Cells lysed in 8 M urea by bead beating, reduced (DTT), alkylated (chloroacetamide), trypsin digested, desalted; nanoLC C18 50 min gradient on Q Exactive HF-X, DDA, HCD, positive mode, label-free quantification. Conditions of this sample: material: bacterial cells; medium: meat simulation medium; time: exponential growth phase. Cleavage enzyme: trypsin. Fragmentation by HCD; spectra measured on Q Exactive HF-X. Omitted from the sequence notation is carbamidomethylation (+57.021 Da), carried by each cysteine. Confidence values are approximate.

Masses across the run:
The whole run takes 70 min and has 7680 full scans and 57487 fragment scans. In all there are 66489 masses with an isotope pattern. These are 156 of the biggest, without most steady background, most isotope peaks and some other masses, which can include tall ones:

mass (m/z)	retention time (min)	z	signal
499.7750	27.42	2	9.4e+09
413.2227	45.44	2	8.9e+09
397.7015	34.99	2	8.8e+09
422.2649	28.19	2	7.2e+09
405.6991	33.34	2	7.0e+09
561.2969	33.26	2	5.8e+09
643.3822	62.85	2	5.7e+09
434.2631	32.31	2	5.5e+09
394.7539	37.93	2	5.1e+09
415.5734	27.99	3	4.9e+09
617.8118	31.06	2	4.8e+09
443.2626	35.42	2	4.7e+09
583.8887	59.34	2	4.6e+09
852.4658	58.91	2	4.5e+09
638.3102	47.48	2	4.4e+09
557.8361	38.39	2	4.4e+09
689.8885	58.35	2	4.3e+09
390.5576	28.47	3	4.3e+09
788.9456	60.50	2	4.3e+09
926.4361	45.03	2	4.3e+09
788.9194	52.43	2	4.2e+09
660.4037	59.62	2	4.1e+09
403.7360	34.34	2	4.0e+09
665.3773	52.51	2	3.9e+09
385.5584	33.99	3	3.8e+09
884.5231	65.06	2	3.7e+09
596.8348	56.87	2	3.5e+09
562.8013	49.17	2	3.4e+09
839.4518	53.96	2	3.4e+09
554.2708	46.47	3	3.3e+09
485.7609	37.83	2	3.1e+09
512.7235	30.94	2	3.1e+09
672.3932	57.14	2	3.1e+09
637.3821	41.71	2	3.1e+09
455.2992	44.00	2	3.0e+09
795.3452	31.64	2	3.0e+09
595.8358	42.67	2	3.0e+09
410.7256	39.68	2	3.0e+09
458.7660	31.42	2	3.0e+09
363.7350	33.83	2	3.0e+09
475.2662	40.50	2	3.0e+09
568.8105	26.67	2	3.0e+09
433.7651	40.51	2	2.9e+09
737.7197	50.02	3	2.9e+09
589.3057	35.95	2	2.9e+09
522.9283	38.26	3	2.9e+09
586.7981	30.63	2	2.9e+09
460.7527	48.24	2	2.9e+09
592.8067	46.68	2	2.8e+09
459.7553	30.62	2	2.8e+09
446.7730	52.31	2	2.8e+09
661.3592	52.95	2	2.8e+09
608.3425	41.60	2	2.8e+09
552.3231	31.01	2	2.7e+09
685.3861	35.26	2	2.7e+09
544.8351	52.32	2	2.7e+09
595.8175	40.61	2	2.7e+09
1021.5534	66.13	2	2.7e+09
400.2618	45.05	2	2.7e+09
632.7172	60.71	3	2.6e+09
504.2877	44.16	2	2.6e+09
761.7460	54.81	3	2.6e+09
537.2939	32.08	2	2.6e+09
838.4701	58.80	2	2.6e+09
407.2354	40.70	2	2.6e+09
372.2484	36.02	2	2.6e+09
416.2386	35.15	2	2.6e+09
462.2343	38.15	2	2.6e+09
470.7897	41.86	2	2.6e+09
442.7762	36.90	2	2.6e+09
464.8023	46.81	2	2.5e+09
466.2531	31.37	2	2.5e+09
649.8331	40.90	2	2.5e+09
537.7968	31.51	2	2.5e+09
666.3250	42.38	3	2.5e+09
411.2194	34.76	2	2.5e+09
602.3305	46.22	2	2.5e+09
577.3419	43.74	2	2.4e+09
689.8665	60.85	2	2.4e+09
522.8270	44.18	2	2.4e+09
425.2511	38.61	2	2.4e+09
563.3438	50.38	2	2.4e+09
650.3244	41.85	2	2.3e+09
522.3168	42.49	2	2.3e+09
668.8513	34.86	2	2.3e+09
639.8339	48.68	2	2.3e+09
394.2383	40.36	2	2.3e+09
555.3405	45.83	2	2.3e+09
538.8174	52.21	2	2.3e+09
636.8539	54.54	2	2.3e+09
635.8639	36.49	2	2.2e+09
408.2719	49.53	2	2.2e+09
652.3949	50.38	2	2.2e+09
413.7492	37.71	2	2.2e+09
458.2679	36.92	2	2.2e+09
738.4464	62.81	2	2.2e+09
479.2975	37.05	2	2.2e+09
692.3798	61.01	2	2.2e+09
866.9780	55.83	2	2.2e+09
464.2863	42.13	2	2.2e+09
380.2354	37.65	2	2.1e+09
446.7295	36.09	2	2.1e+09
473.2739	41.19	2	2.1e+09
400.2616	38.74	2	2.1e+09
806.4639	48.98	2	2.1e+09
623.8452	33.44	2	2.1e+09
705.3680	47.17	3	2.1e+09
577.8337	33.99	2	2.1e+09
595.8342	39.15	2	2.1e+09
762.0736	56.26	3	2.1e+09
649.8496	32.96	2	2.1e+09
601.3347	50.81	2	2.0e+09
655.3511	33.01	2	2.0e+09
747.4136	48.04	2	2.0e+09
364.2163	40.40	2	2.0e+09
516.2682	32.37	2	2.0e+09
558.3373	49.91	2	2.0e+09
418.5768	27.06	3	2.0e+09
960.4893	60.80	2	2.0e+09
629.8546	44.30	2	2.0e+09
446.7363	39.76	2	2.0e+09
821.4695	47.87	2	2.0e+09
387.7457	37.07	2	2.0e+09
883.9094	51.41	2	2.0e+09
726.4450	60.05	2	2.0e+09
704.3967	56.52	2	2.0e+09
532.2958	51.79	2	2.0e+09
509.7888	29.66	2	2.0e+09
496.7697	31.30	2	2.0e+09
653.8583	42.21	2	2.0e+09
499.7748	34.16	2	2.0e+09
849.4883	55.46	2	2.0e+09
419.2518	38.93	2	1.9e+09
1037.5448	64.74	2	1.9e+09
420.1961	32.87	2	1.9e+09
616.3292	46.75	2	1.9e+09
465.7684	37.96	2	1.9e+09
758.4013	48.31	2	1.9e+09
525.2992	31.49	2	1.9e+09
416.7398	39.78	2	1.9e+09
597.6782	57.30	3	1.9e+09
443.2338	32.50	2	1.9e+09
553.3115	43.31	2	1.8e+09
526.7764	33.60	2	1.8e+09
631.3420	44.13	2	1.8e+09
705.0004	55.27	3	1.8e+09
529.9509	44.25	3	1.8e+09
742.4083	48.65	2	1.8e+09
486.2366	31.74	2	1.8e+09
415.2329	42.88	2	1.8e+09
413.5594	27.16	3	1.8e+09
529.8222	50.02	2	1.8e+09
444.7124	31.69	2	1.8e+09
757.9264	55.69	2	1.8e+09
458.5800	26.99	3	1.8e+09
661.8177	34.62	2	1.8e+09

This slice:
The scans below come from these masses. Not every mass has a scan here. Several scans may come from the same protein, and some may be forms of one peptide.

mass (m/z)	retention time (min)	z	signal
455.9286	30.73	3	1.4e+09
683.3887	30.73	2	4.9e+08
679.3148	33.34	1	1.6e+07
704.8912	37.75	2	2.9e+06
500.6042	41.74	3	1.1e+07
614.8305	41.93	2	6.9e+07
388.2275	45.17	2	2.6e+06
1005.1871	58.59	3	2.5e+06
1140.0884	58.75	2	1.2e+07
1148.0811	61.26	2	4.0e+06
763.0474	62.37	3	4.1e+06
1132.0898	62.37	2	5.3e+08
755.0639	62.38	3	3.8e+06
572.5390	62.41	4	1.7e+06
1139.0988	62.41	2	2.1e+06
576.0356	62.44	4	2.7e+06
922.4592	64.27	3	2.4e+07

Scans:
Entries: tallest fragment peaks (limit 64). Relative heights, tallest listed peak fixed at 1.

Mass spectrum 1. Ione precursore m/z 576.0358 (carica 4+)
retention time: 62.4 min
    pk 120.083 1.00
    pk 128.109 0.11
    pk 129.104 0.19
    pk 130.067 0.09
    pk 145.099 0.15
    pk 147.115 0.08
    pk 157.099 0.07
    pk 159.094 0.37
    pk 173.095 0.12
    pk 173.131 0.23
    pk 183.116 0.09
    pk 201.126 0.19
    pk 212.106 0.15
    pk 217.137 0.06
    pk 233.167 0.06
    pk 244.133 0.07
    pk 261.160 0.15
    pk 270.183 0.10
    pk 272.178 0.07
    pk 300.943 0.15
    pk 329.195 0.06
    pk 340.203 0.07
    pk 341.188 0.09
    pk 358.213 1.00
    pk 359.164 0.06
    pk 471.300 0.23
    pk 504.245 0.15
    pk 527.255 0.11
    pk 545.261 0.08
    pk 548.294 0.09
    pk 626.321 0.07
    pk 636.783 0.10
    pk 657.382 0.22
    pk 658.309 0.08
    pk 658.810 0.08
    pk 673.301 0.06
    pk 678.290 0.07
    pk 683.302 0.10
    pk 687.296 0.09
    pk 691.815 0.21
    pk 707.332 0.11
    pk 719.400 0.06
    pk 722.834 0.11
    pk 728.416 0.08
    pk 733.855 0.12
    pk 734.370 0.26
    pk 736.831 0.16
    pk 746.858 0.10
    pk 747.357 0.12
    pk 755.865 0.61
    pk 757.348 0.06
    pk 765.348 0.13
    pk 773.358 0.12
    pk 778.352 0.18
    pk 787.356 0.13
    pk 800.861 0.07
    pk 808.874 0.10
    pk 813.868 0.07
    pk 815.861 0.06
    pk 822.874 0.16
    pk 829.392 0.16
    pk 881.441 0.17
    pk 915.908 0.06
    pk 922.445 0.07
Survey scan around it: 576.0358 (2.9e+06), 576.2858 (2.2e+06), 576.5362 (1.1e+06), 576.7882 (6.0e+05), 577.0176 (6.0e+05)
Sequence: VTAADSVFPFAQAETAWLPNK plus a calcium ion in place of two protons (+37.947 Da), site not determined (probable, 90%)
Ions assigned:
| m/z | ion |
|---|---|
| 120.083 | imm F |
| 129.104 | y1-H2O |
| 145.099 | internal-TA-CO |
| 147.115 | y1 |
| 159.094 | imm W |
| 173.095 | internal-TA |
| 173.131 | a2 |
| 183.116 | b2-H2O |
| 201.126 | b2 |
| 212.106 | internal-PN |
| 244.133 | y2-NH3 |
| 261.160 | y2 |
| 329.195 | y5 2+ |
| 340.203 | y3-H2O |
| 341.188 | y3-NH3 |
| 358.213 | y3 |
| 359.164 | internal-TAAD |
| 471.300 | y4 |
| 527.255 | b6-H2O |
| 545.261 | b6 |
| 626.321 | b7-H2O |
| 657.382 | y5 |
| 707.332 | y12 2+ |
| 728.416 | y6 |
| 746.858 | y13-H2O 2+ |
| 747.357 | y13-NH3 2+ |
| 755.865 | y13 2+ |
| 829.392 | y14 2+ |
| 922.445 | y16 2+ |

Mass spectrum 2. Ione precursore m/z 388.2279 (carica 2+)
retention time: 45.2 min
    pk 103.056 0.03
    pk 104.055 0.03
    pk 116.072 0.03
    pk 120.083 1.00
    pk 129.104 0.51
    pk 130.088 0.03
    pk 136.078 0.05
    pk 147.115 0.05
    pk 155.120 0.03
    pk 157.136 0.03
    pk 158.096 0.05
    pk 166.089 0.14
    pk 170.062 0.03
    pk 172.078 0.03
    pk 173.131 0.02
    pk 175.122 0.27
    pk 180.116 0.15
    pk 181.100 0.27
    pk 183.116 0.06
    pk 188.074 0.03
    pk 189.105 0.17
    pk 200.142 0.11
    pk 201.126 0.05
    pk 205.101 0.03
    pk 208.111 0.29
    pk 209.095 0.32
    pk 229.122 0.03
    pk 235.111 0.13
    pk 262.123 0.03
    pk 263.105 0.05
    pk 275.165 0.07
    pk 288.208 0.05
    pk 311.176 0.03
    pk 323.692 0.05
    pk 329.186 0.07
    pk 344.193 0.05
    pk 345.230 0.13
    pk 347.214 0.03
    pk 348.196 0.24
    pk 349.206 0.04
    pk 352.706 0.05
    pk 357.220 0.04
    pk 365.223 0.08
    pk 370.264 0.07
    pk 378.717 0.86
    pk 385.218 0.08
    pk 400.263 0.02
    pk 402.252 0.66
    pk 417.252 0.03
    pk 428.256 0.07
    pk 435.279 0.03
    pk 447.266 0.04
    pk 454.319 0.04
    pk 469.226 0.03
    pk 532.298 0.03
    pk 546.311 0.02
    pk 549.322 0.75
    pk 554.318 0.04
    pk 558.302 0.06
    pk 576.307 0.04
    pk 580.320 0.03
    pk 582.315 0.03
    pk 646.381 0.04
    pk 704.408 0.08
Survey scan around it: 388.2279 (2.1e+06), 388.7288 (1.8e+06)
Sequence: AKEVLS[Dehydrated]F (probable, 90%)
Ions assigned:
| m/z | ion |
|---|---|
| 120.083 | imm F |
| 166.089 | y1 |
| 183.116 | b2-NH3 |
| 200.142 | b2 |
| 235.111 | y2 |
| 311.176 | b3-H2O |
| 329.186 | b3 |
| 344.193 | y6-NH3 2+ |
| 348.196 | y3 |
| 352.706 | y6 2+ |
| 357.220 | internal-KEV |
| 400.263 | a4 |
| 428.256 | b4 |
| 447.266 | y4 |
| 558.302 | y5-H2O |
| 576.307 | y5 |
| 704.408 | y6 |

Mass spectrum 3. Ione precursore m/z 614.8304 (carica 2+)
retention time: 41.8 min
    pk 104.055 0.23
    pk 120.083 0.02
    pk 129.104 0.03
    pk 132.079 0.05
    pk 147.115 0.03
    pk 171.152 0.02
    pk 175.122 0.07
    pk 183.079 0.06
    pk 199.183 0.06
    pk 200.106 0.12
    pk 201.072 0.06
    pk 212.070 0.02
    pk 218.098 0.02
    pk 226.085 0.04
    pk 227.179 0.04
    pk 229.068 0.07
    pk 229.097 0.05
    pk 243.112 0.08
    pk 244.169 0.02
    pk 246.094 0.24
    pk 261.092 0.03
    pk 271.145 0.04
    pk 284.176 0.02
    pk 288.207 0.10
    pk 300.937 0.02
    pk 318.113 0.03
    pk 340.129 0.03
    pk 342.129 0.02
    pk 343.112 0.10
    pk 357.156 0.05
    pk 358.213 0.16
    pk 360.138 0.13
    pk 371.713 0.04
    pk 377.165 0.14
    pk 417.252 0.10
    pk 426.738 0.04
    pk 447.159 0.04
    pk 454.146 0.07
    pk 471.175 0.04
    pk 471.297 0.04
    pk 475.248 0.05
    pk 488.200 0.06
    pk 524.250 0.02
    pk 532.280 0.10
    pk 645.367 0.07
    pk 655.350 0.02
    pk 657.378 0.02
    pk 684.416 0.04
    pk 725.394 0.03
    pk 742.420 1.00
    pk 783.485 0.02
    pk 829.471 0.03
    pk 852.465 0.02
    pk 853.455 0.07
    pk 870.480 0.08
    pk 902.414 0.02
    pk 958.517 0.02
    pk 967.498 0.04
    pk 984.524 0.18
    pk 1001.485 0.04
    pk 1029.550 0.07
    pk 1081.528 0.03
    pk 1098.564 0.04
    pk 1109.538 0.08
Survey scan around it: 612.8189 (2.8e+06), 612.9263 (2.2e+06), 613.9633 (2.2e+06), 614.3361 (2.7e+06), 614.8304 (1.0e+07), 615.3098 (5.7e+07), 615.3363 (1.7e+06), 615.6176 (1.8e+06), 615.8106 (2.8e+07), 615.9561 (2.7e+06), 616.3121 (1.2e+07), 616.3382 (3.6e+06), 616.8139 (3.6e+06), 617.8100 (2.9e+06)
Compared with scan 1, the neutral mass is about 1072.47 Da lighter. Recurring here: scan 1's y1, y3, y4 and y5.
Sequence: AQAETAWLPNK (probable, 90%)
Ions assigned:
| m/z | ion |
|---|---|
| 129.104 | y1-H2O |
| 147.115 | y1 |
| 183.079 | b2-NH3 |
| 200.106 | b2 |
| 271.145 | b3 |
| 358.213 | y3 |
| 471.297 | y4 |
| 657.378 | y5 |
| 829.471 | y7 |
| 958.517 | y8 |
| 1029.550 | y9 |

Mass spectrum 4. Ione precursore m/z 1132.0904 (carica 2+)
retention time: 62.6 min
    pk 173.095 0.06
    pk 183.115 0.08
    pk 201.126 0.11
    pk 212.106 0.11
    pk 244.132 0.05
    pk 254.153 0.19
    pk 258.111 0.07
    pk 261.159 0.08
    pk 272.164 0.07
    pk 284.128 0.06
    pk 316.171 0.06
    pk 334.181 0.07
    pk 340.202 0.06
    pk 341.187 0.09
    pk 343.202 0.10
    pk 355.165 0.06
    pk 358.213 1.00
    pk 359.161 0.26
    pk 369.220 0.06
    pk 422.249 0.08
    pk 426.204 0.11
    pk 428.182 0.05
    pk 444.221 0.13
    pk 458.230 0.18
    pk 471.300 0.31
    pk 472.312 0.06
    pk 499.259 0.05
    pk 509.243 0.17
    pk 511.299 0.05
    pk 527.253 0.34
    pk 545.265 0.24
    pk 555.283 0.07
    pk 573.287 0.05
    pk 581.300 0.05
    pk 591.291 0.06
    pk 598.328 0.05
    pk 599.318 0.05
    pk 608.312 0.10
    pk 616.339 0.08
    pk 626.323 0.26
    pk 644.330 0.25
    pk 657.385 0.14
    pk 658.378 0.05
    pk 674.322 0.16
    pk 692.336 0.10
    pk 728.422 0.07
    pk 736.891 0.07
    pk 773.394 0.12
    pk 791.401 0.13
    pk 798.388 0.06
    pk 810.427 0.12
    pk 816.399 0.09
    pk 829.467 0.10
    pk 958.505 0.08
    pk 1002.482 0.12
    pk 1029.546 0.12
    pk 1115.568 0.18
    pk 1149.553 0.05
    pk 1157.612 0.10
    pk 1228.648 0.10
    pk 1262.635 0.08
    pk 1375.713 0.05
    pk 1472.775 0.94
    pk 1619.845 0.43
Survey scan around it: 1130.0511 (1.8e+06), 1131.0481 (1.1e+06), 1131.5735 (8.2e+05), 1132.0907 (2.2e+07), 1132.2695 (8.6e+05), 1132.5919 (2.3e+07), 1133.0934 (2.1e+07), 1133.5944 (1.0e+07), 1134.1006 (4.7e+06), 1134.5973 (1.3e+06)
Relative to scan 1, the neutral mass is about 37.95 Da lighter. Shared peaks include scan 1's b2, b6, y2, y3, y4, y5 and y6. Shifted by that mass, divided by the ion's charge: that scan's y13 2+ to 736.891, y14 2+ to 810.427.
Sequence: VTAADSVFPFAQAETAWLPNK (confident, 99%)
Ions assigned:
| m/z | ion |
|---|---|
| 173.095 | internal-TA |
| 183.115 | b2-H2O |
| 201.126 | b2 |
| 212.106 | internal-PN |
| 244.132 | y2-NH3 |
| 254.153 | b3-H2O |
| 258.111 | internal-AAD |
| 261.159 | y2 |
| 272.164 | b3 |
| 316.171 | internal-PFA |
| 334.181 | internal-SVF |
| 340.202 | y3-H2O |
| 341.187 | y3-NH3 |
| 343.202 | b4 |
| 358.213 | y3 |
| 359.161 | internal-TAAD |
| 458.230 | b5 |
| 471.300 | y4 |
| 527.253 | b6-H2O |
| 545.265 | b6 |
| 616.339 | a7 |
| 626.323 | b7-H2O |
| 644.330 | b7 |
| 657.385 | y5 |
| 728.422 | y6 |
| 736.891 | y13 2+ |
| 773.394 | b8-H2O |
| 791.401 | b8 |
| 810.427 | y14 2+ |
| 829.467 | y7 |
| 958.505 | y8 |
| 1029.546 | y9 |
| 1157.612 | y10 |
| 1228.648 | y11 |
| 1375.713 | y12 |
| 1472.775 | y13 |
| 1619.845 | y14 |

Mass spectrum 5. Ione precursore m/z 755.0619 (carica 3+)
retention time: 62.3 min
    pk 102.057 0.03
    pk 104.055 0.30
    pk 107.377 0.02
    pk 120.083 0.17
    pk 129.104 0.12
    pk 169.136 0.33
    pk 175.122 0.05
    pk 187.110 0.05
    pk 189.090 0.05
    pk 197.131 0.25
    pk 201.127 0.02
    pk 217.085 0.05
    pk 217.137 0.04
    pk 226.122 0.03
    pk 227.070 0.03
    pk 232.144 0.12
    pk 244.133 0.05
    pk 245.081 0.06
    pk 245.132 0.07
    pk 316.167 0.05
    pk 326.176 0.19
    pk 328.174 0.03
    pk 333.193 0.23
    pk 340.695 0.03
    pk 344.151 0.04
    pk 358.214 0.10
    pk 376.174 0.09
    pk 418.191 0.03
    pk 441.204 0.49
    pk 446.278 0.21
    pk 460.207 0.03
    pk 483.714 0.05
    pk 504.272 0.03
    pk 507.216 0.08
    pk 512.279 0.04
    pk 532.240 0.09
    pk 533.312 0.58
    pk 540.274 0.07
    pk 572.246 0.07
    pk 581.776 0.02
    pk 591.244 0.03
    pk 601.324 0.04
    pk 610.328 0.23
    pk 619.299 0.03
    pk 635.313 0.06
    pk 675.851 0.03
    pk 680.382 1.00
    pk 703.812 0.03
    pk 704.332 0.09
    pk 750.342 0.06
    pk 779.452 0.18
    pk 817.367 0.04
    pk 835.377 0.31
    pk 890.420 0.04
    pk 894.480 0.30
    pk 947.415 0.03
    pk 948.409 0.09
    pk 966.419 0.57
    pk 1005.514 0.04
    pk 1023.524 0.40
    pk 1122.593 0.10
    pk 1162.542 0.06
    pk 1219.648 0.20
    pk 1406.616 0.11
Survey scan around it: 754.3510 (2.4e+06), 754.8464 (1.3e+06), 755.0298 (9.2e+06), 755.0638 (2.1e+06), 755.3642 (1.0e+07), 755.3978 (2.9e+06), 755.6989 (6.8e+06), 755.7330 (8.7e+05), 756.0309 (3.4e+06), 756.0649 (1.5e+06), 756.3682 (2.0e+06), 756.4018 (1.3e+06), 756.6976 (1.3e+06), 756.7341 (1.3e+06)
Sequence: VTAADSVFPFAQAETAWLPNK (possible, 40%)
Ions assigned:
| m/z | ion |
|---|---|
| 120.083 | imm F |
| 201.127 | b2 |
| 244.133 | y2-NH3 |
| 358.214 | y3 |

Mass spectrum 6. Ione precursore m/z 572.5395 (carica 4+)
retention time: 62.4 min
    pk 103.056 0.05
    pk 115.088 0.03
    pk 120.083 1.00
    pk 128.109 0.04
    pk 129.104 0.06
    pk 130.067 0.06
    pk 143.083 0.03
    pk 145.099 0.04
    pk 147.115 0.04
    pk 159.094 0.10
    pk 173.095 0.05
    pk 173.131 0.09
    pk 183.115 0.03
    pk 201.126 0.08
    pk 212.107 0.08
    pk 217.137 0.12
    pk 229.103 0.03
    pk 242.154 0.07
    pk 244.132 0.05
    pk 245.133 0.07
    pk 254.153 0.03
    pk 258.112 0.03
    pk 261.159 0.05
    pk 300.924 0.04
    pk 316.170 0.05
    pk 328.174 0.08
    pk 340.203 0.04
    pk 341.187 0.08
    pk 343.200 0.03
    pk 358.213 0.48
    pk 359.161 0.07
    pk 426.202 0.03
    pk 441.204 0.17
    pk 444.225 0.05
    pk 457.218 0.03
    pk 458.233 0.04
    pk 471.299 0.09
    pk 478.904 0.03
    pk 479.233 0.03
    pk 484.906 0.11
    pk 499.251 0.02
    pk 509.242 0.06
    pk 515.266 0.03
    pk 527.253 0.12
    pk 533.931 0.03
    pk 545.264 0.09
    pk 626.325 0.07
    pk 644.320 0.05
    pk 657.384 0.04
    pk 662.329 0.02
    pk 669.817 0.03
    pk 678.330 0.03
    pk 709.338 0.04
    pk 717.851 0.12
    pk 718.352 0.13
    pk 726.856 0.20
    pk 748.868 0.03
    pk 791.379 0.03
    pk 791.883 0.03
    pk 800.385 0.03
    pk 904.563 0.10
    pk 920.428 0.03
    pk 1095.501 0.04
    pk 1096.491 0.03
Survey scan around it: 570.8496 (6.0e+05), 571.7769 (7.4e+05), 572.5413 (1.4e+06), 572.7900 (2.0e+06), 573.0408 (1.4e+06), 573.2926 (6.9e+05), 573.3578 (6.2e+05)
Compared with scan 4, the neutral mass is about 23.96 Da heavier. Shared peaks include scan 4's b2, b4, b5, b6, y2, y3, y4 and y5. Shifted by that mass, divided by the ion's charge: scan 4's y13 2+ to 748.868.
Sequence: VTAADSVFPFAQAETAWLPNK with an aluminium ion in place of three protons (+23.958 Da); the site is not settled (probable, 90%)
Ions assigned:
| m/z | ion |
|---|---|
| 115.088 | internal-AA-CO |
| 120.083 | imm F |
| 129.104 | y1-H2O |
| 143.083 | internal-AA |
| 145.099 | internal-TA-CO |
| 147.115 | y1 |
| 159.094 | imm W |
| 173.095 | internal-TA |
| 173.131 | a2 |
| 183.115 | b2-H2O |
| 201.126 | b2 |
| 212.107 | internal-PN |
| 217.137 | internal-FP-CO |
| 244.132 | y2-NH3 |
| 245.133 | internal-FP |
| 254.153 | b3-H2O |
| 258.112 | internal-AAD |
| 261.159 | y2 |
| 316.170 | internal-PFA |
| 340.203 | y3-H2O |
| 341.187 | y3-NH3 |
| 343.200 | b4 |
| 358.213 | y3 |
| 359.161 | internal-TAAD |
| 458.233 | b5 |
| 471.299 | y4 |
| 515.266 | internal-PFAQA |
| 527.253 | y9 2+ |
| 545.264 | b6 |
| 626.325 | b7-H2O |
| 657.384 | y5 |
| 748.868 | y13 2+ |

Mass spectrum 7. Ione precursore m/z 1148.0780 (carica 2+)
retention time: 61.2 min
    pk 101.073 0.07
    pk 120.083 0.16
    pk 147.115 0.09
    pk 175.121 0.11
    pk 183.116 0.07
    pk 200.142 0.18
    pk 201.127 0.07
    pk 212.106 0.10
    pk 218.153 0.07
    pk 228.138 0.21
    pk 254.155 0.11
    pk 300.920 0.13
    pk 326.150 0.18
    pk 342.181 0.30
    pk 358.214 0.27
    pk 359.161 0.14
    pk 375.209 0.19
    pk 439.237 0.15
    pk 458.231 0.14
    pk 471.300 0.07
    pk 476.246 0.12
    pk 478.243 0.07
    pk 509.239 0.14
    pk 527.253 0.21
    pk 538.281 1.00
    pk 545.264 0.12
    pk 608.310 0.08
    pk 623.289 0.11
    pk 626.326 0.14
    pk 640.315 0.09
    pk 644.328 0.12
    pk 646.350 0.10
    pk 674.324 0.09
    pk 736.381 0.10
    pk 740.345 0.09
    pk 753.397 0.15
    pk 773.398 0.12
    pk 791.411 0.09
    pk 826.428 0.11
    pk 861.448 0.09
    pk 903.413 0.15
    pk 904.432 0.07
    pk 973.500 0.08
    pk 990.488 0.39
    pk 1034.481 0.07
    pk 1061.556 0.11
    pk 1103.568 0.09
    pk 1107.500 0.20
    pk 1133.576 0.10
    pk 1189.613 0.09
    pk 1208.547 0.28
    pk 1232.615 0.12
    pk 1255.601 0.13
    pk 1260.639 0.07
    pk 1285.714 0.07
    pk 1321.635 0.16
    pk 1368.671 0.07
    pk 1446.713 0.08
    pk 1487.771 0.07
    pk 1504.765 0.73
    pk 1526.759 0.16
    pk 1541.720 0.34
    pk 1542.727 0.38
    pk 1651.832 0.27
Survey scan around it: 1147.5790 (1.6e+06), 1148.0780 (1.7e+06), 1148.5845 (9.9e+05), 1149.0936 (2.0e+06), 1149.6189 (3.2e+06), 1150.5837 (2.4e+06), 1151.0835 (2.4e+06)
Against scan 4, this peptide measures about 31.98 Da heavier. Recurring here: that scan's b2, b5, b6, b7, b8, y3 and y4. Shifted by that mass, divided by the ion's charge: that scan's y10 to 1189.613, y11 to 1260.639, y13 to 1504.765, y14 to 1651.832, y14 2+ to 826.428.
Sequence: VTAADSVFPFAQAETAW[Dioxidation]LPNK (probable, 85%)
Ions assigned:
| m/z | ion |
|---|---|
| 101.073 | imm Q |
| 120.083 | imm F |
| 147.115 | y1 |
| 183.116 | b2-H2O |
| 201.127 | b2 |
| 254.155 | b3-H2O |
| 358.214 | y3 |
| 359.161 | internal-TAAD |
| 458.231 | b5 |
| 471.300 | y4 |
| 527.253 | b6-H2O |
| 545.264 | b6 |
| 626.326 | b7-H2O |
| 644.328 | b7 |
| 773.398 | b8-H2O |
| 791.411 | b8 |
| 826.428 | y14 2+ |
| 1189.613 | y10 |
| 1260.639 | y11 |
| 1504.765 | y13 |
| 1651.832 | y14 |

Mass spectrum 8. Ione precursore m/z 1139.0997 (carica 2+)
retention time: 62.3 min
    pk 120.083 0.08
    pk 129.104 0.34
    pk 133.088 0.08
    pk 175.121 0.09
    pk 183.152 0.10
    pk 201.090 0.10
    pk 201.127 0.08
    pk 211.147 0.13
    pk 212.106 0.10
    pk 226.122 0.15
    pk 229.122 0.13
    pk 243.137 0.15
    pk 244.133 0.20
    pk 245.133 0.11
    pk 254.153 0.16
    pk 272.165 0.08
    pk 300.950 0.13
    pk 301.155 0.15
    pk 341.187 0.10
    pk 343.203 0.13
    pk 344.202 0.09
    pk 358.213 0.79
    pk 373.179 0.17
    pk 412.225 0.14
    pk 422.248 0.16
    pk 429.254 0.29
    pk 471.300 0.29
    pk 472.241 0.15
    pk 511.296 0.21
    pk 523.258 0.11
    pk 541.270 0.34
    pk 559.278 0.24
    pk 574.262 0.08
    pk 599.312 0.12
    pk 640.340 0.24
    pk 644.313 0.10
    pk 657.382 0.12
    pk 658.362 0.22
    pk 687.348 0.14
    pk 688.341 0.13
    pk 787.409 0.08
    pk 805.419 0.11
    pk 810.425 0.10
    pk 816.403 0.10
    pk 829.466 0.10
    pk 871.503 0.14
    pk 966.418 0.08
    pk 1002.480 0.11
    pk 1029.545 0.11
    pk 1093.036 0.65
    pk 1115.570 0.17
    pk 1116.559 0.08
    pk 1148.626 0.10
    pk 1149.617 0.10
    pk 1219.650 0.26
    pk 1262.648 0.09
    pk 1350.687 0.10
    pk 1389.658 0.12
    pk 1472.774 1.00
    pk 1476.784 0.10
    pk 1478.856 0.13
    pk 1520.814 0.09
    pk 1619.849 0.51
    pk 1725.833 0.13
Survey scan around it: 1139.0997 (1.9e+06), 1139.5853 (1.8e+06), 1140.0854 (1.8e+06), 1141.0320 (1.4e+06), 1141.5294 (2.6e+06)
Sequence: not identified

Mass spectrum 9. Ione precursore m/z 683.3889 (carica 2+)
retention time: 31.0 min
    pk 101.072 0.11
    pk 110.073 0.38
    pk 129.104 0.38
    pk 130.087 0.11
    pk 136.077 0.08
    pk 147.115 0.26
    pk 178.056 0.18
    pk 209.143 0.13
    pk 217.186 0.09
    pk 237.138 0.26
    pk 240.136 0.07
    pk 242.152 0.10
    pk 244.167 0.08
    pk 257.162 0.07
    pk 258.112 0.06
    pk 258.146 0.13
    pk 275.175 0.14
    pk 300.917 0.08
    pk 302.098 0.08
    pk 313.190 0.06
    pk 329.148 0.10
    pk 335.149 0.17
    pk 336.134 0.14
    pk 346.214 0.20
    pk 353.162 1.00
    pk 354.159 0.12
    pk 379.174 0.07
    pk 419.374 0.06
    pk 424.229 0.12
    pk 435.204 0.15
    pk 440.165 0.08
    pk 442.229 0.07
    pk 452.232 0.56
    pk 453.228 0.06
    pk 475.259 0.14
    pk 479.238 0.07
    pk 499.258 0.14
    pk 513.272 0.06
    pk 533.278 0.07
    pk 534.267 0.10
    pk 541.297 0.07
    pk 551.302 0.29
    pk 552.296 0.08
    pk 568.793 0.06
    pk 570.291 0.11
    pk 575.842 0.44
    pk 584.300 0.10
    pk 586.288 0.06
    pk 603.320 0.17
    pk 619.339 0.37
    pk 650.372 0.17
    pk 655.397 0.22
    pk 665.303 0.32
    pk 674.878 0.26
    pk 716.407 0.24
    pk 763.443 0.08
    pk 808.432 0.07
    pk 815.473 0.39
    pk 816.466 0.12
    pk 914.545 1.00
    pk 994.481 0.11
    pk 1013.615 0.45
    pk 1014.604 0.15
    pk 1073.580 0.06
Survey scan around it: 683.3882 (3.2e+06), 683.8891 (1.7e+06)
Sequence: TNHVVVIQEAQK (confident, 99%)
Ions assigned:
| m/z | ion |
|---|---|
| 101.072 | imm Q |
| 110.073 | imm H |
| 129.104 | y1-H2O |
| 130.087 | y1-NH3 |
| 147.115 | y1 |
| 209.143 | internal-HV-CO |
| 237.138 | internal-HV |
| 242.152 | internal-IQ |
| 258.112 | internal-QE |
| 258.146 | y2-NH3 |
| 275.175 | y2 |
| 335.149 | b3-H2O |
| 336.134 | b3-NH3 |
| 346.214 | y3 |
| 353.162 | b3 |
| 435.204 | b4-NH3 |
| 452.232 | b4 |
| 475.259 | y4 |
| 551.302 | b5 |
| 575.842 | y10 2+ |
| 586.288 | y5-NH3 |
| 603.320 | y5 |
| 650.372 | b6 |
| 674.878 | precursor-NH3 2+ |
| 716.407 | y6 |
| 815.473 | y7 |
| 914.545 | y8 |
| 1013.615 | y9 |

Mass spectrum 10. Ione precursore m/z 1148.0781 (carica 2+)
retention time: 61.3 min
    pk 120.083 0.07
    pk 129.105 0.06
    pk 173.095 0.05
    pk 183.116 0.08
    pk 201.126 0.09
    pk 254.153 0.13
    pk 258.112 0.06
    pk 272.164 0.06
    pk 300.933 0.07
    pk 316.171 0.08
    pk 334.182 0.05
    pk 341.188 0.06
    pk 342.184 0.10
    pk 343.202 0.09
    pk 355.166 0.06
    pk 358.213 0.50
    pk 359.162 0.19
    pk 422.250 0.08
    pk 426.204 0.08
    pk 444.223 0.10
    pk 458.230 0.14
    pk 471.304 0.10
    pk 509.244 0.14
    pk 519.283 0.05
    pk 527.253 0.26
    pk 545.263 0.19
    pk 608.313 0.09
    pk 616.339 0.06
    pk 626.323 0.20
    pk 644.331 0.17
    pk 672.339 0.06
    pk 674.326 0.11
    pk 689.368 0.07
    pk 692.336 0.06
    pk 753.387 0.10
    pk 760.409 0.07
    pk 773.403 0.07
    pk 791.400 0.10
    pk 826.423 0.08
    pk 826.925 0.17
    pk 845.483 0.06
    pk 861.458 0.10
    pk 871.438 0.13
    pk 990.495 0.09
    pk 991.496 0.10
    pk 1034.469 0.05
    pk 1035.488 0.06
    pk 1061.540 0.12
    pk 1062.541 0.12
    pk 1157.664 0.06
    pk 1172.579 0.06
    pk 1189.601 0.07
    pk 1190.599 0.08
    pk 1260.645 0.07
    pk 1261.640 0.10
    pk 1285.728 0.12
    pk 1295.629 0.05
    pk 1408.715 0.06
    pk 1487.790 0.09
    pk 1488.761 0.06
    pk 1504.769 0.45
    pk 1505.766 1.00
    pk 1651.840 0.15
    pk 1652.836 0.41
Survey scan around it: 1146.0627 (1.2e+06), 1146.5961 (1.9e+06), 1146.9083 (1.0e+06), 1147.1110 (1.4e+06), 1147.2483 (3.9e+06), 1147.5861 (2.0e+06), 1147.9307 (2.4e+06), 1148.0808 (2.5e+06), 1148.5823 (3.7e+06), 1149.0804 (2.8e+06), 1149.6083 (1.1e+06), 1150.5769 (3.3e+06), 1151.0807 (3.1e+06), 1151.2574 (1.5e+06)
The same precursor as scan 7 and at about the same time. Shared peaks include that scan's b8, y3, y4, y10, y11, y13, y14 and y14 2+.
Sequence: VTAADSVFPFAQAETAW[Dioxidation]LPNK (probable, 90%)
Ions assigned:
| m/z | ion |
|---|---|
| 120.083 | imm F |
| 129.105 | y1-H2O |
| 173.095 | internal-TA |
| 183.116 | b2-H2O |
| 201.126 | b2 |
| 254.153 | b3-H2O |
| 258.112 | internal-AAD |
| 272.164 | b3 |
| 316.171 | internal-PFA |
| 334.182 | internal-SVF |
| 341.188 | y3-NH3 |
| 343.202 | b4 |
| 358.213 | y3 |
| 359.162 | internal-TAAD |
| 458.230 | b5 |
| 471.304 | y4 |
| 527.253 | b6-H2O |
| 545.263 | b6 |
| 616.339 | a7 |
| 626.323 | b7-H2O |
| 644.331 | b7 |
| 672.339 | y5-NH3 |
| 689.368 | y5 |
| 760.409 | y6 |
| 791.400 | b8 |
| 826.423 | y14 2+ |
| 861.458 | y7 |
| 990.495 | y8 |
| 991.496 | y8 iso1 |
| 1061.540 | y9 |
| 1062.541 | y9 iso1 |
| 1172.579 | y10-NH3 |
| 1189.601 | y10 |
| 1190.599 | y10 iso1 |
| 1260.645 | y11 |
| 1261.640 | y11 iso1 |
| 1504.769 | y13 |
| 1651.840 | y14 |

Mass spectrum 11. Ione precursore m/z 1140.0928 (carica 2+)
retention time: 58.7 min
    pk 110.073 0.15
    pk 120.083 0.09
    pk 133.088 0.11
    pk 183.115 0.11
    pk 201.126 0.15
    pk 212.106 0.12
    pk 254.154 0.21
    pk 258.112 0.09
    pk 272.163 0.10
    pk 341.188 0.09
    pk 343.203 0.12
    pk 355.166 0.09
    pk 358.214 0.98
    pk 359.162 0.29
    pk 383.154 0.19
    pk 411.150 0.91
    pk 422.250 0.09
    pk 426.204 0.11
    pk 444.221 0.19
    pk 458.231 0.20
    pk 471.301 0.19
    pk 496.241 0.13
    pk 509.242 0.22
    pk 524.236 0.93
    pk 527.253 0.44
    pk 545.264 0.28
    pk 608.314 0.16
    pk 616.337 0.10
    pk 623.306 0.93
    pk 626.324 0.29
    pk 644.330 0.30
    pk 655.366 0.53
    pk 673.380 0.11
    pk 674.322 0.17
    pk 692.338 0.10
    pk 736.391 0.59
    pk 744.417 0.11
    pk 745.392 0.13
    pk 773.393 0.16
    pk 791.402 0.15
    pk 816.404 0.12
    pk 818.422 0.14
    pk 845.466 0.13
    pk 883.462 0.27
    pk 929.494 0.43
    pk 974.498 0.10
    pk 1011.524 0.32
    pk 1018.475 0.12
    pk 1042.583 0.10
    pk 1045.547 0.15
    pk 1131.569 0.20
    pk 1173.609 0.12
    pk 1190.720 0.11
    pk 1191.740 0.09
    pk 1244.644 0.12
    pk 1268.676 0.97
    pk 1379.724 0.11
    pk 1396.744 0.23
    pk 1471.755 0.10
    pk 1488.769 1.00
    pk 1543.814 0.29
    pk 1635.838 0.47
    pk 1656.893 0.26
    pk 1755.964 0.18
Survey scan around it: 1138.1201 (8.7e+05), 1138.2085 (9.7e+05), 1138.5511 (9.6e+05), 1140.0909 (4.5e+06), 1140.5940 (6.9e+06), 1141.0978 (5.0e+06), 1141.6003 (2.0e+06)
Compared with scan 4, this peptide measures about 16.00 Da heavier. Recurring here: that scan's b3, b4, b5, b6, b7, b8, y3 and y4. Shifted by that mass: that scan's y5 to 673.380, y6 to 744.417, y7 to 845.466, y8 to 974.498, y9 to 1045.547.
Sequence: VTAADSVFPFAQAETAW[Oxidation]LPNK (likely, 75%)
Ions assigned:
| m/z | ion |
|---|---|
| 120.083 | imm F |
| 183.115 | b2-H2O |
| 201.126 | b2 |
| 254.154 | b3-H2O |
| 258.112 | internal-AAD |
| 272.163 | b3 |
| 341.188 | y3-NH3 |
| 343.203 | b4 |
| 358.214 | y3 |
| 359.162 | internal-TAAD |
| 458.231 | b5 |
| 471.301 | y4 |
| 527.253 | b6-H2O |
| 545.264 | b6 |
| 616.337 | a7 |
| 626.324 | b7-H2O |
| 644.330 | b7 |
| 673.380 | y5 |
| 744.417 | y6 |
| 773.393 | b8-H2O |
| 791.402 | b8 |
| 818.422 | y14 2+ |
| 845.466 | y7 |
| 974.498 | y8 |
| 1045.547 | y9 |
| 1131.569 | precursor-NH3 2+ |
| 1173.609 | y10 |
| 1244.644 | y11 |
| 1471.755 | y13-NH3 |
| 1488.769 | y13 |
| 1635.838 | y14 |

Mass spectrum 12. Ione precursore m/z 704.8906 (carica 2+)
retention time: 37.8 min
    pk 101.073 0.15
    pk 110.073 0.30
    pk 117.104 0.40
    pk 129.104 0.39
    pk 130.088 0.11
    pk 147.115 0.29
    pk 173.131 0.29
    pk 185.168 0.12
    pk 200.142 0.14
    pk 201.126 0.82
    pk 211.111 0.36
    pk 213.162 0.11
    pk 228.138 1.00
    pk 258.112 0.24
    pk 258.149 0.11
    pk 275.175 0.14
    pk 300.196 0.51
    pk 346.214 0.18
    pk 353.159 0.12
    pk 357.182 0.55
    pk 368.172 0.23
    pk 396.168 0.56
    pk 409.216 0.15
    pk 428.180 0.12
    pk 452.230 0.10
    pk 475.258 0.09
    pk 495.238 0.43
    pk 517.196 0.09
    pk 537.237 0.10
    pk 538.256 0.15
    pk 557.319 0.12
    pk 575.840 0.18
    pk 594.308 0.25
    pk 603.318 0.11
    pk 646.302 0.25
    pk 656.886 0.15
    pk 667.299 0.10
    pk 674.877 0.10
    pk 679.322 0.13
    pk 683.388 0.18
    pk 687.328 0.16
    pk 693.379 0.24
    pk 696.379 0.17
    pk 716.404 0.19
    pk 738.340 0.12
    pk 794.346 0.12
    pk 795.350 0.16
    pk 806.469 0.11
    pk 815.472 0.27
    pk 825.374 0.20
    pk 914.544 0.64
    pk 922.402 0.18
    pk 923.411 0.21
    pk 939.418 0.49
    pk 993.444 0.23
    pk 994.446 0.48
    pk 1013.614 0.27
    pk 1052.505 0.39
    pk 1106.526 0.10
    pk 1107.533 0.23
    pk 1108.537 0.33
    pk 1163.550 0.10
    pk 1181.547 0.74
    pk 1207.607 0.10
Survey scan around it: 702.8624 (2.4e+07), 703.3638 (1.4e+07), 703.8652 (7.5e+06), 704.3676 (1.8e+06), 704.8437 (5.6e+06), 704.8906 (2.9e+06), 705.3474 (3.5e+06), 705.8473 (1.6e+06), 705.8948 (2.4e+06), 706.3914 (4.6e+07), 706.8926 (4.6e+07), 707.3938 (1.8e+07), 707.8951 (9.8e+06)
Relative to scan 9, the neutral mass is about 43.00 Da heavier. Shared peaks include scan 9's y3, y4, y5, y6, y7, y8, y9 and y10 2+. Shifted by that mass: scan 9's b3 to 396.168, b4 to 495.238, b5 to 594.308, b6 to 693.379.
Sequence: [Carbamyl]-TNHVVVIQEAQK (probable, 85%)
Ions assigned:
| m/z | ion |
|---|---|
| 101.073 | imm Q |
| 110.073 | imm H |
| 129.104 | y1-H2O |
| 130.088 | y1-NH3 |
| 147.115 | y1 |
| 258.149 | y2-NH3 |
| 275.175 | y2 |
| 346.214 | y3 |
| 368.172 | a3 |
| 396.168 | b3 |
| 475.258 | y4 |
| 495.238 | b4 |
| 575.840 | y10 2+ |
| 594.308 | b5 |
| 603.318 | y5 |
| 693.379 | b6 |
| 696.379 | precursor-NH3 2+ |
| 716.404 | y6 |
| 806.469 | b7 |
| 815.472 | y7 |
| 914.544 | y8 |
| 1013.614 | y9 |

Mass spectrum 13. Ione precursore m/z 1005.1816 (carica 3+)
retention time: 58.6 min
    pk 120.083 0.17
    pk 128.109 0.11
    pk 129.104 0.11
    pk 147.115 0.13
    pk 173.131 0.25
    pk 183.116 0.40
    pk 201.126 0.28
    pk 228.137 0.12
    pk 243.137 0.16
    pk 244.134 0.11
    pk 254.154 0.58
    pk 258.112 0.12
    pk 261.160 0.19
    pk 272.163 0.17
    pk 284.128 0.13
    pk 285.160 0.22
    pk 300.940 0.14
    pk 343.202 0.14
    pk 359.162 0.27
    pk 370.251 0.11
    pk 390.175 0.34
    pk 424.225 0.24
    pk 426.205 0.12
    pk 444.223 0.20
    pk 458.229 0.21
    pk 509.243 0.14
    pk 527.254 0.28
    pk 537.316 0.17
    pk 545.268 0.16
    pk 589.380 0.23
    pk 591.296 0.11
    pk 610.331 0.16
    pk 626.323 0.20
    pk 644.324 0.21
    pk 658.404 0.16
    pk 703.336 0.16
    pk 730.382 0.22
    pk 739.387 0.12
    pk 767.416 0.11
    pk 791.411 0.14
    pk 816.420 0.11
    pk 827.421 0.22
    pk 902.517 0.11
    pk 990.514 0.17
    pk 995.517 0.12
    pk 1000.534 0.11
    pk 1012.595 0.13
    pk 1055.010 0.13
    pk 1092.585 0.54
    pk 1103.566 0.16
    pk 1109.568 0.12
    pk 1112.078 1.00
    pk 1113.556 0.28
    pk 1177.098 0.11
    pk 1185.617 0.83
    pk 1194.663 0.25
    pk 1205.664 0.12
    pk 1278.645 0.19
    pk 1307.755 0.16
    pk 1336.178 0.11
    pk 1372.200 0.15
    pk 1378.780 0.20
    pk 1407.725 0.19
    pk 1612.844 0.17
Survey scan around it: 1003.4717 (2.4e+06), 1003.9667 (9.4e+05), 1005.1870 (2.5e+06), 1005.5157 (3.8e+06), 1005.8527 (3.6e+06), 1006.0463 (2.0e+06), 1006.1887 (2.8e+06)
Compared with scan 4, this peptide measures about 750.36 Da heavier. The peaks in common include scan 4's b2, b3, b4, b5, b6, b7, b8 and y2. Moved by the same mass, divided by the ion's charge: that scan's y5 to 1407.725 (y11 here), y13 2+ to 1112.078 (y19 2+ here), y14 2+ to 1185.617 (y20 2+ here).
Sequence: VTAADSVFPFAQAETAW[Oxidation]LPNKTDIYNK (probable, 85%)
Ions assigned:
| m/z | ion |
|---|---|
| 120.083 | imm F |
| 129.104 | y1-H2O |
| 147.115 | y1 |
| 173.131 | a2 |
| 183.116 | b2-H2O |
| 201.126 | b2 |
| 244.134 | y2-NH3 |
| 254.154 | b3-H2O |
| 258.112 | internal-AAD |
| 261.160 | y2 |
| 272.163 | b3 |
| 343.202 | b4 |
| 359.162 | internal-TAAD |
| 424.225 | y3 |
| 458.229 | b5 |
| 527.254 | b6-H2O |
| 537.316 | y4 |
| 545.268 | b6 |
| 626.323 | b7-H2O |
| 644.324 | b7 |
| 791.411 | b8 |
| 995.517 | y8 |
| 1092.585 | y9 |
| 1103.566 | y19-NH3 2+ |
| 1112.078 | y19 2+ |
| 1177.098 | y20-NH3 2+ |
| 1185.617 | y20 2+ |
| 1205.664 | y10 |
| 1278.645 | y22 2+ |
| 1336.178 | y23 2+ |
| 1407.725 | y11 |

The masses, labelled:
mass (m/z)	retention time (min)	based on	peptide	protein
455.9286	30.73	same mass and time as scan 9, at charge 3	TNHVVVIQEAQK	pdhB
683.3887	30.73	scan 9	TNHVVVIQEAQK	pdhB
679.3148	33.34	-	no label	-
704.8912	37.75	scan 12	[Carbamyl]-TNHVVVIQEAQK	pdhB
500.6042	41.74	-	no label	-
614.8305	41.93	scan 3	AQAETAWLPNK	pdhB
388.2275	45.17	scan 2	AKEVLS[Dehydrated]F	pdhB
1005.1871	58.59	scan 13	VTAADSVFPFAQAETAW[Oxidation]LPNKTDIYNK	pdhB
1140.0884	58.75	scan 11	VTAADSVFPFAQAETAW[Oxidation]LPNK (uncertain)	pdhB, if the peptide is right
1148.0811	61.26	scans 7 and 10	VTAADSVFPFAQAETAW[Dioxidation]LPNK	pdhB
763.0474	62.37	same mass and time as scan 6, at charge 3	VTAADSVFPFAQAETAWLPNK and an aluminium ion in place of three protons (+23.958 Da), position not fixed by the fragments	pdhB
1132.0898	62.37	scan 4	VTAADSVFPFAQAETAWLPNK	pdhB
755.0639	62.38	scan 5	VTAADSVFPFAQAETAWLPNK (only a guess)	pdhB, if the peptide is right
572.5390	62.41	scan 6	VTAADSVFPFAQAETAWLPNK and an aluminium ion in place of three protons (+23.958 Da), position not fixed by the fragments	pdhB
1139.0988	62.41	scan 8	no label	-
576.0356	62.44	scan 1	VTAADSVFPFAQAETAWLPNK + a calcium ion in place of two protons (+37.947 Da) (site open)	pdhB
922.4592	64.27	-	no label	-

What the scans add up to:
- Scans 1, 2, 3, 4, 6, 7, 9, 10, 12 and 13: 5 peptides of Alpha-ketoacid dehydrogenase subunit beta (pdhB, A0A1D2LSI4). These scans cover residues 254-265 and 292-325 of its 325 residues. Scans 5 and 11 may belong here too.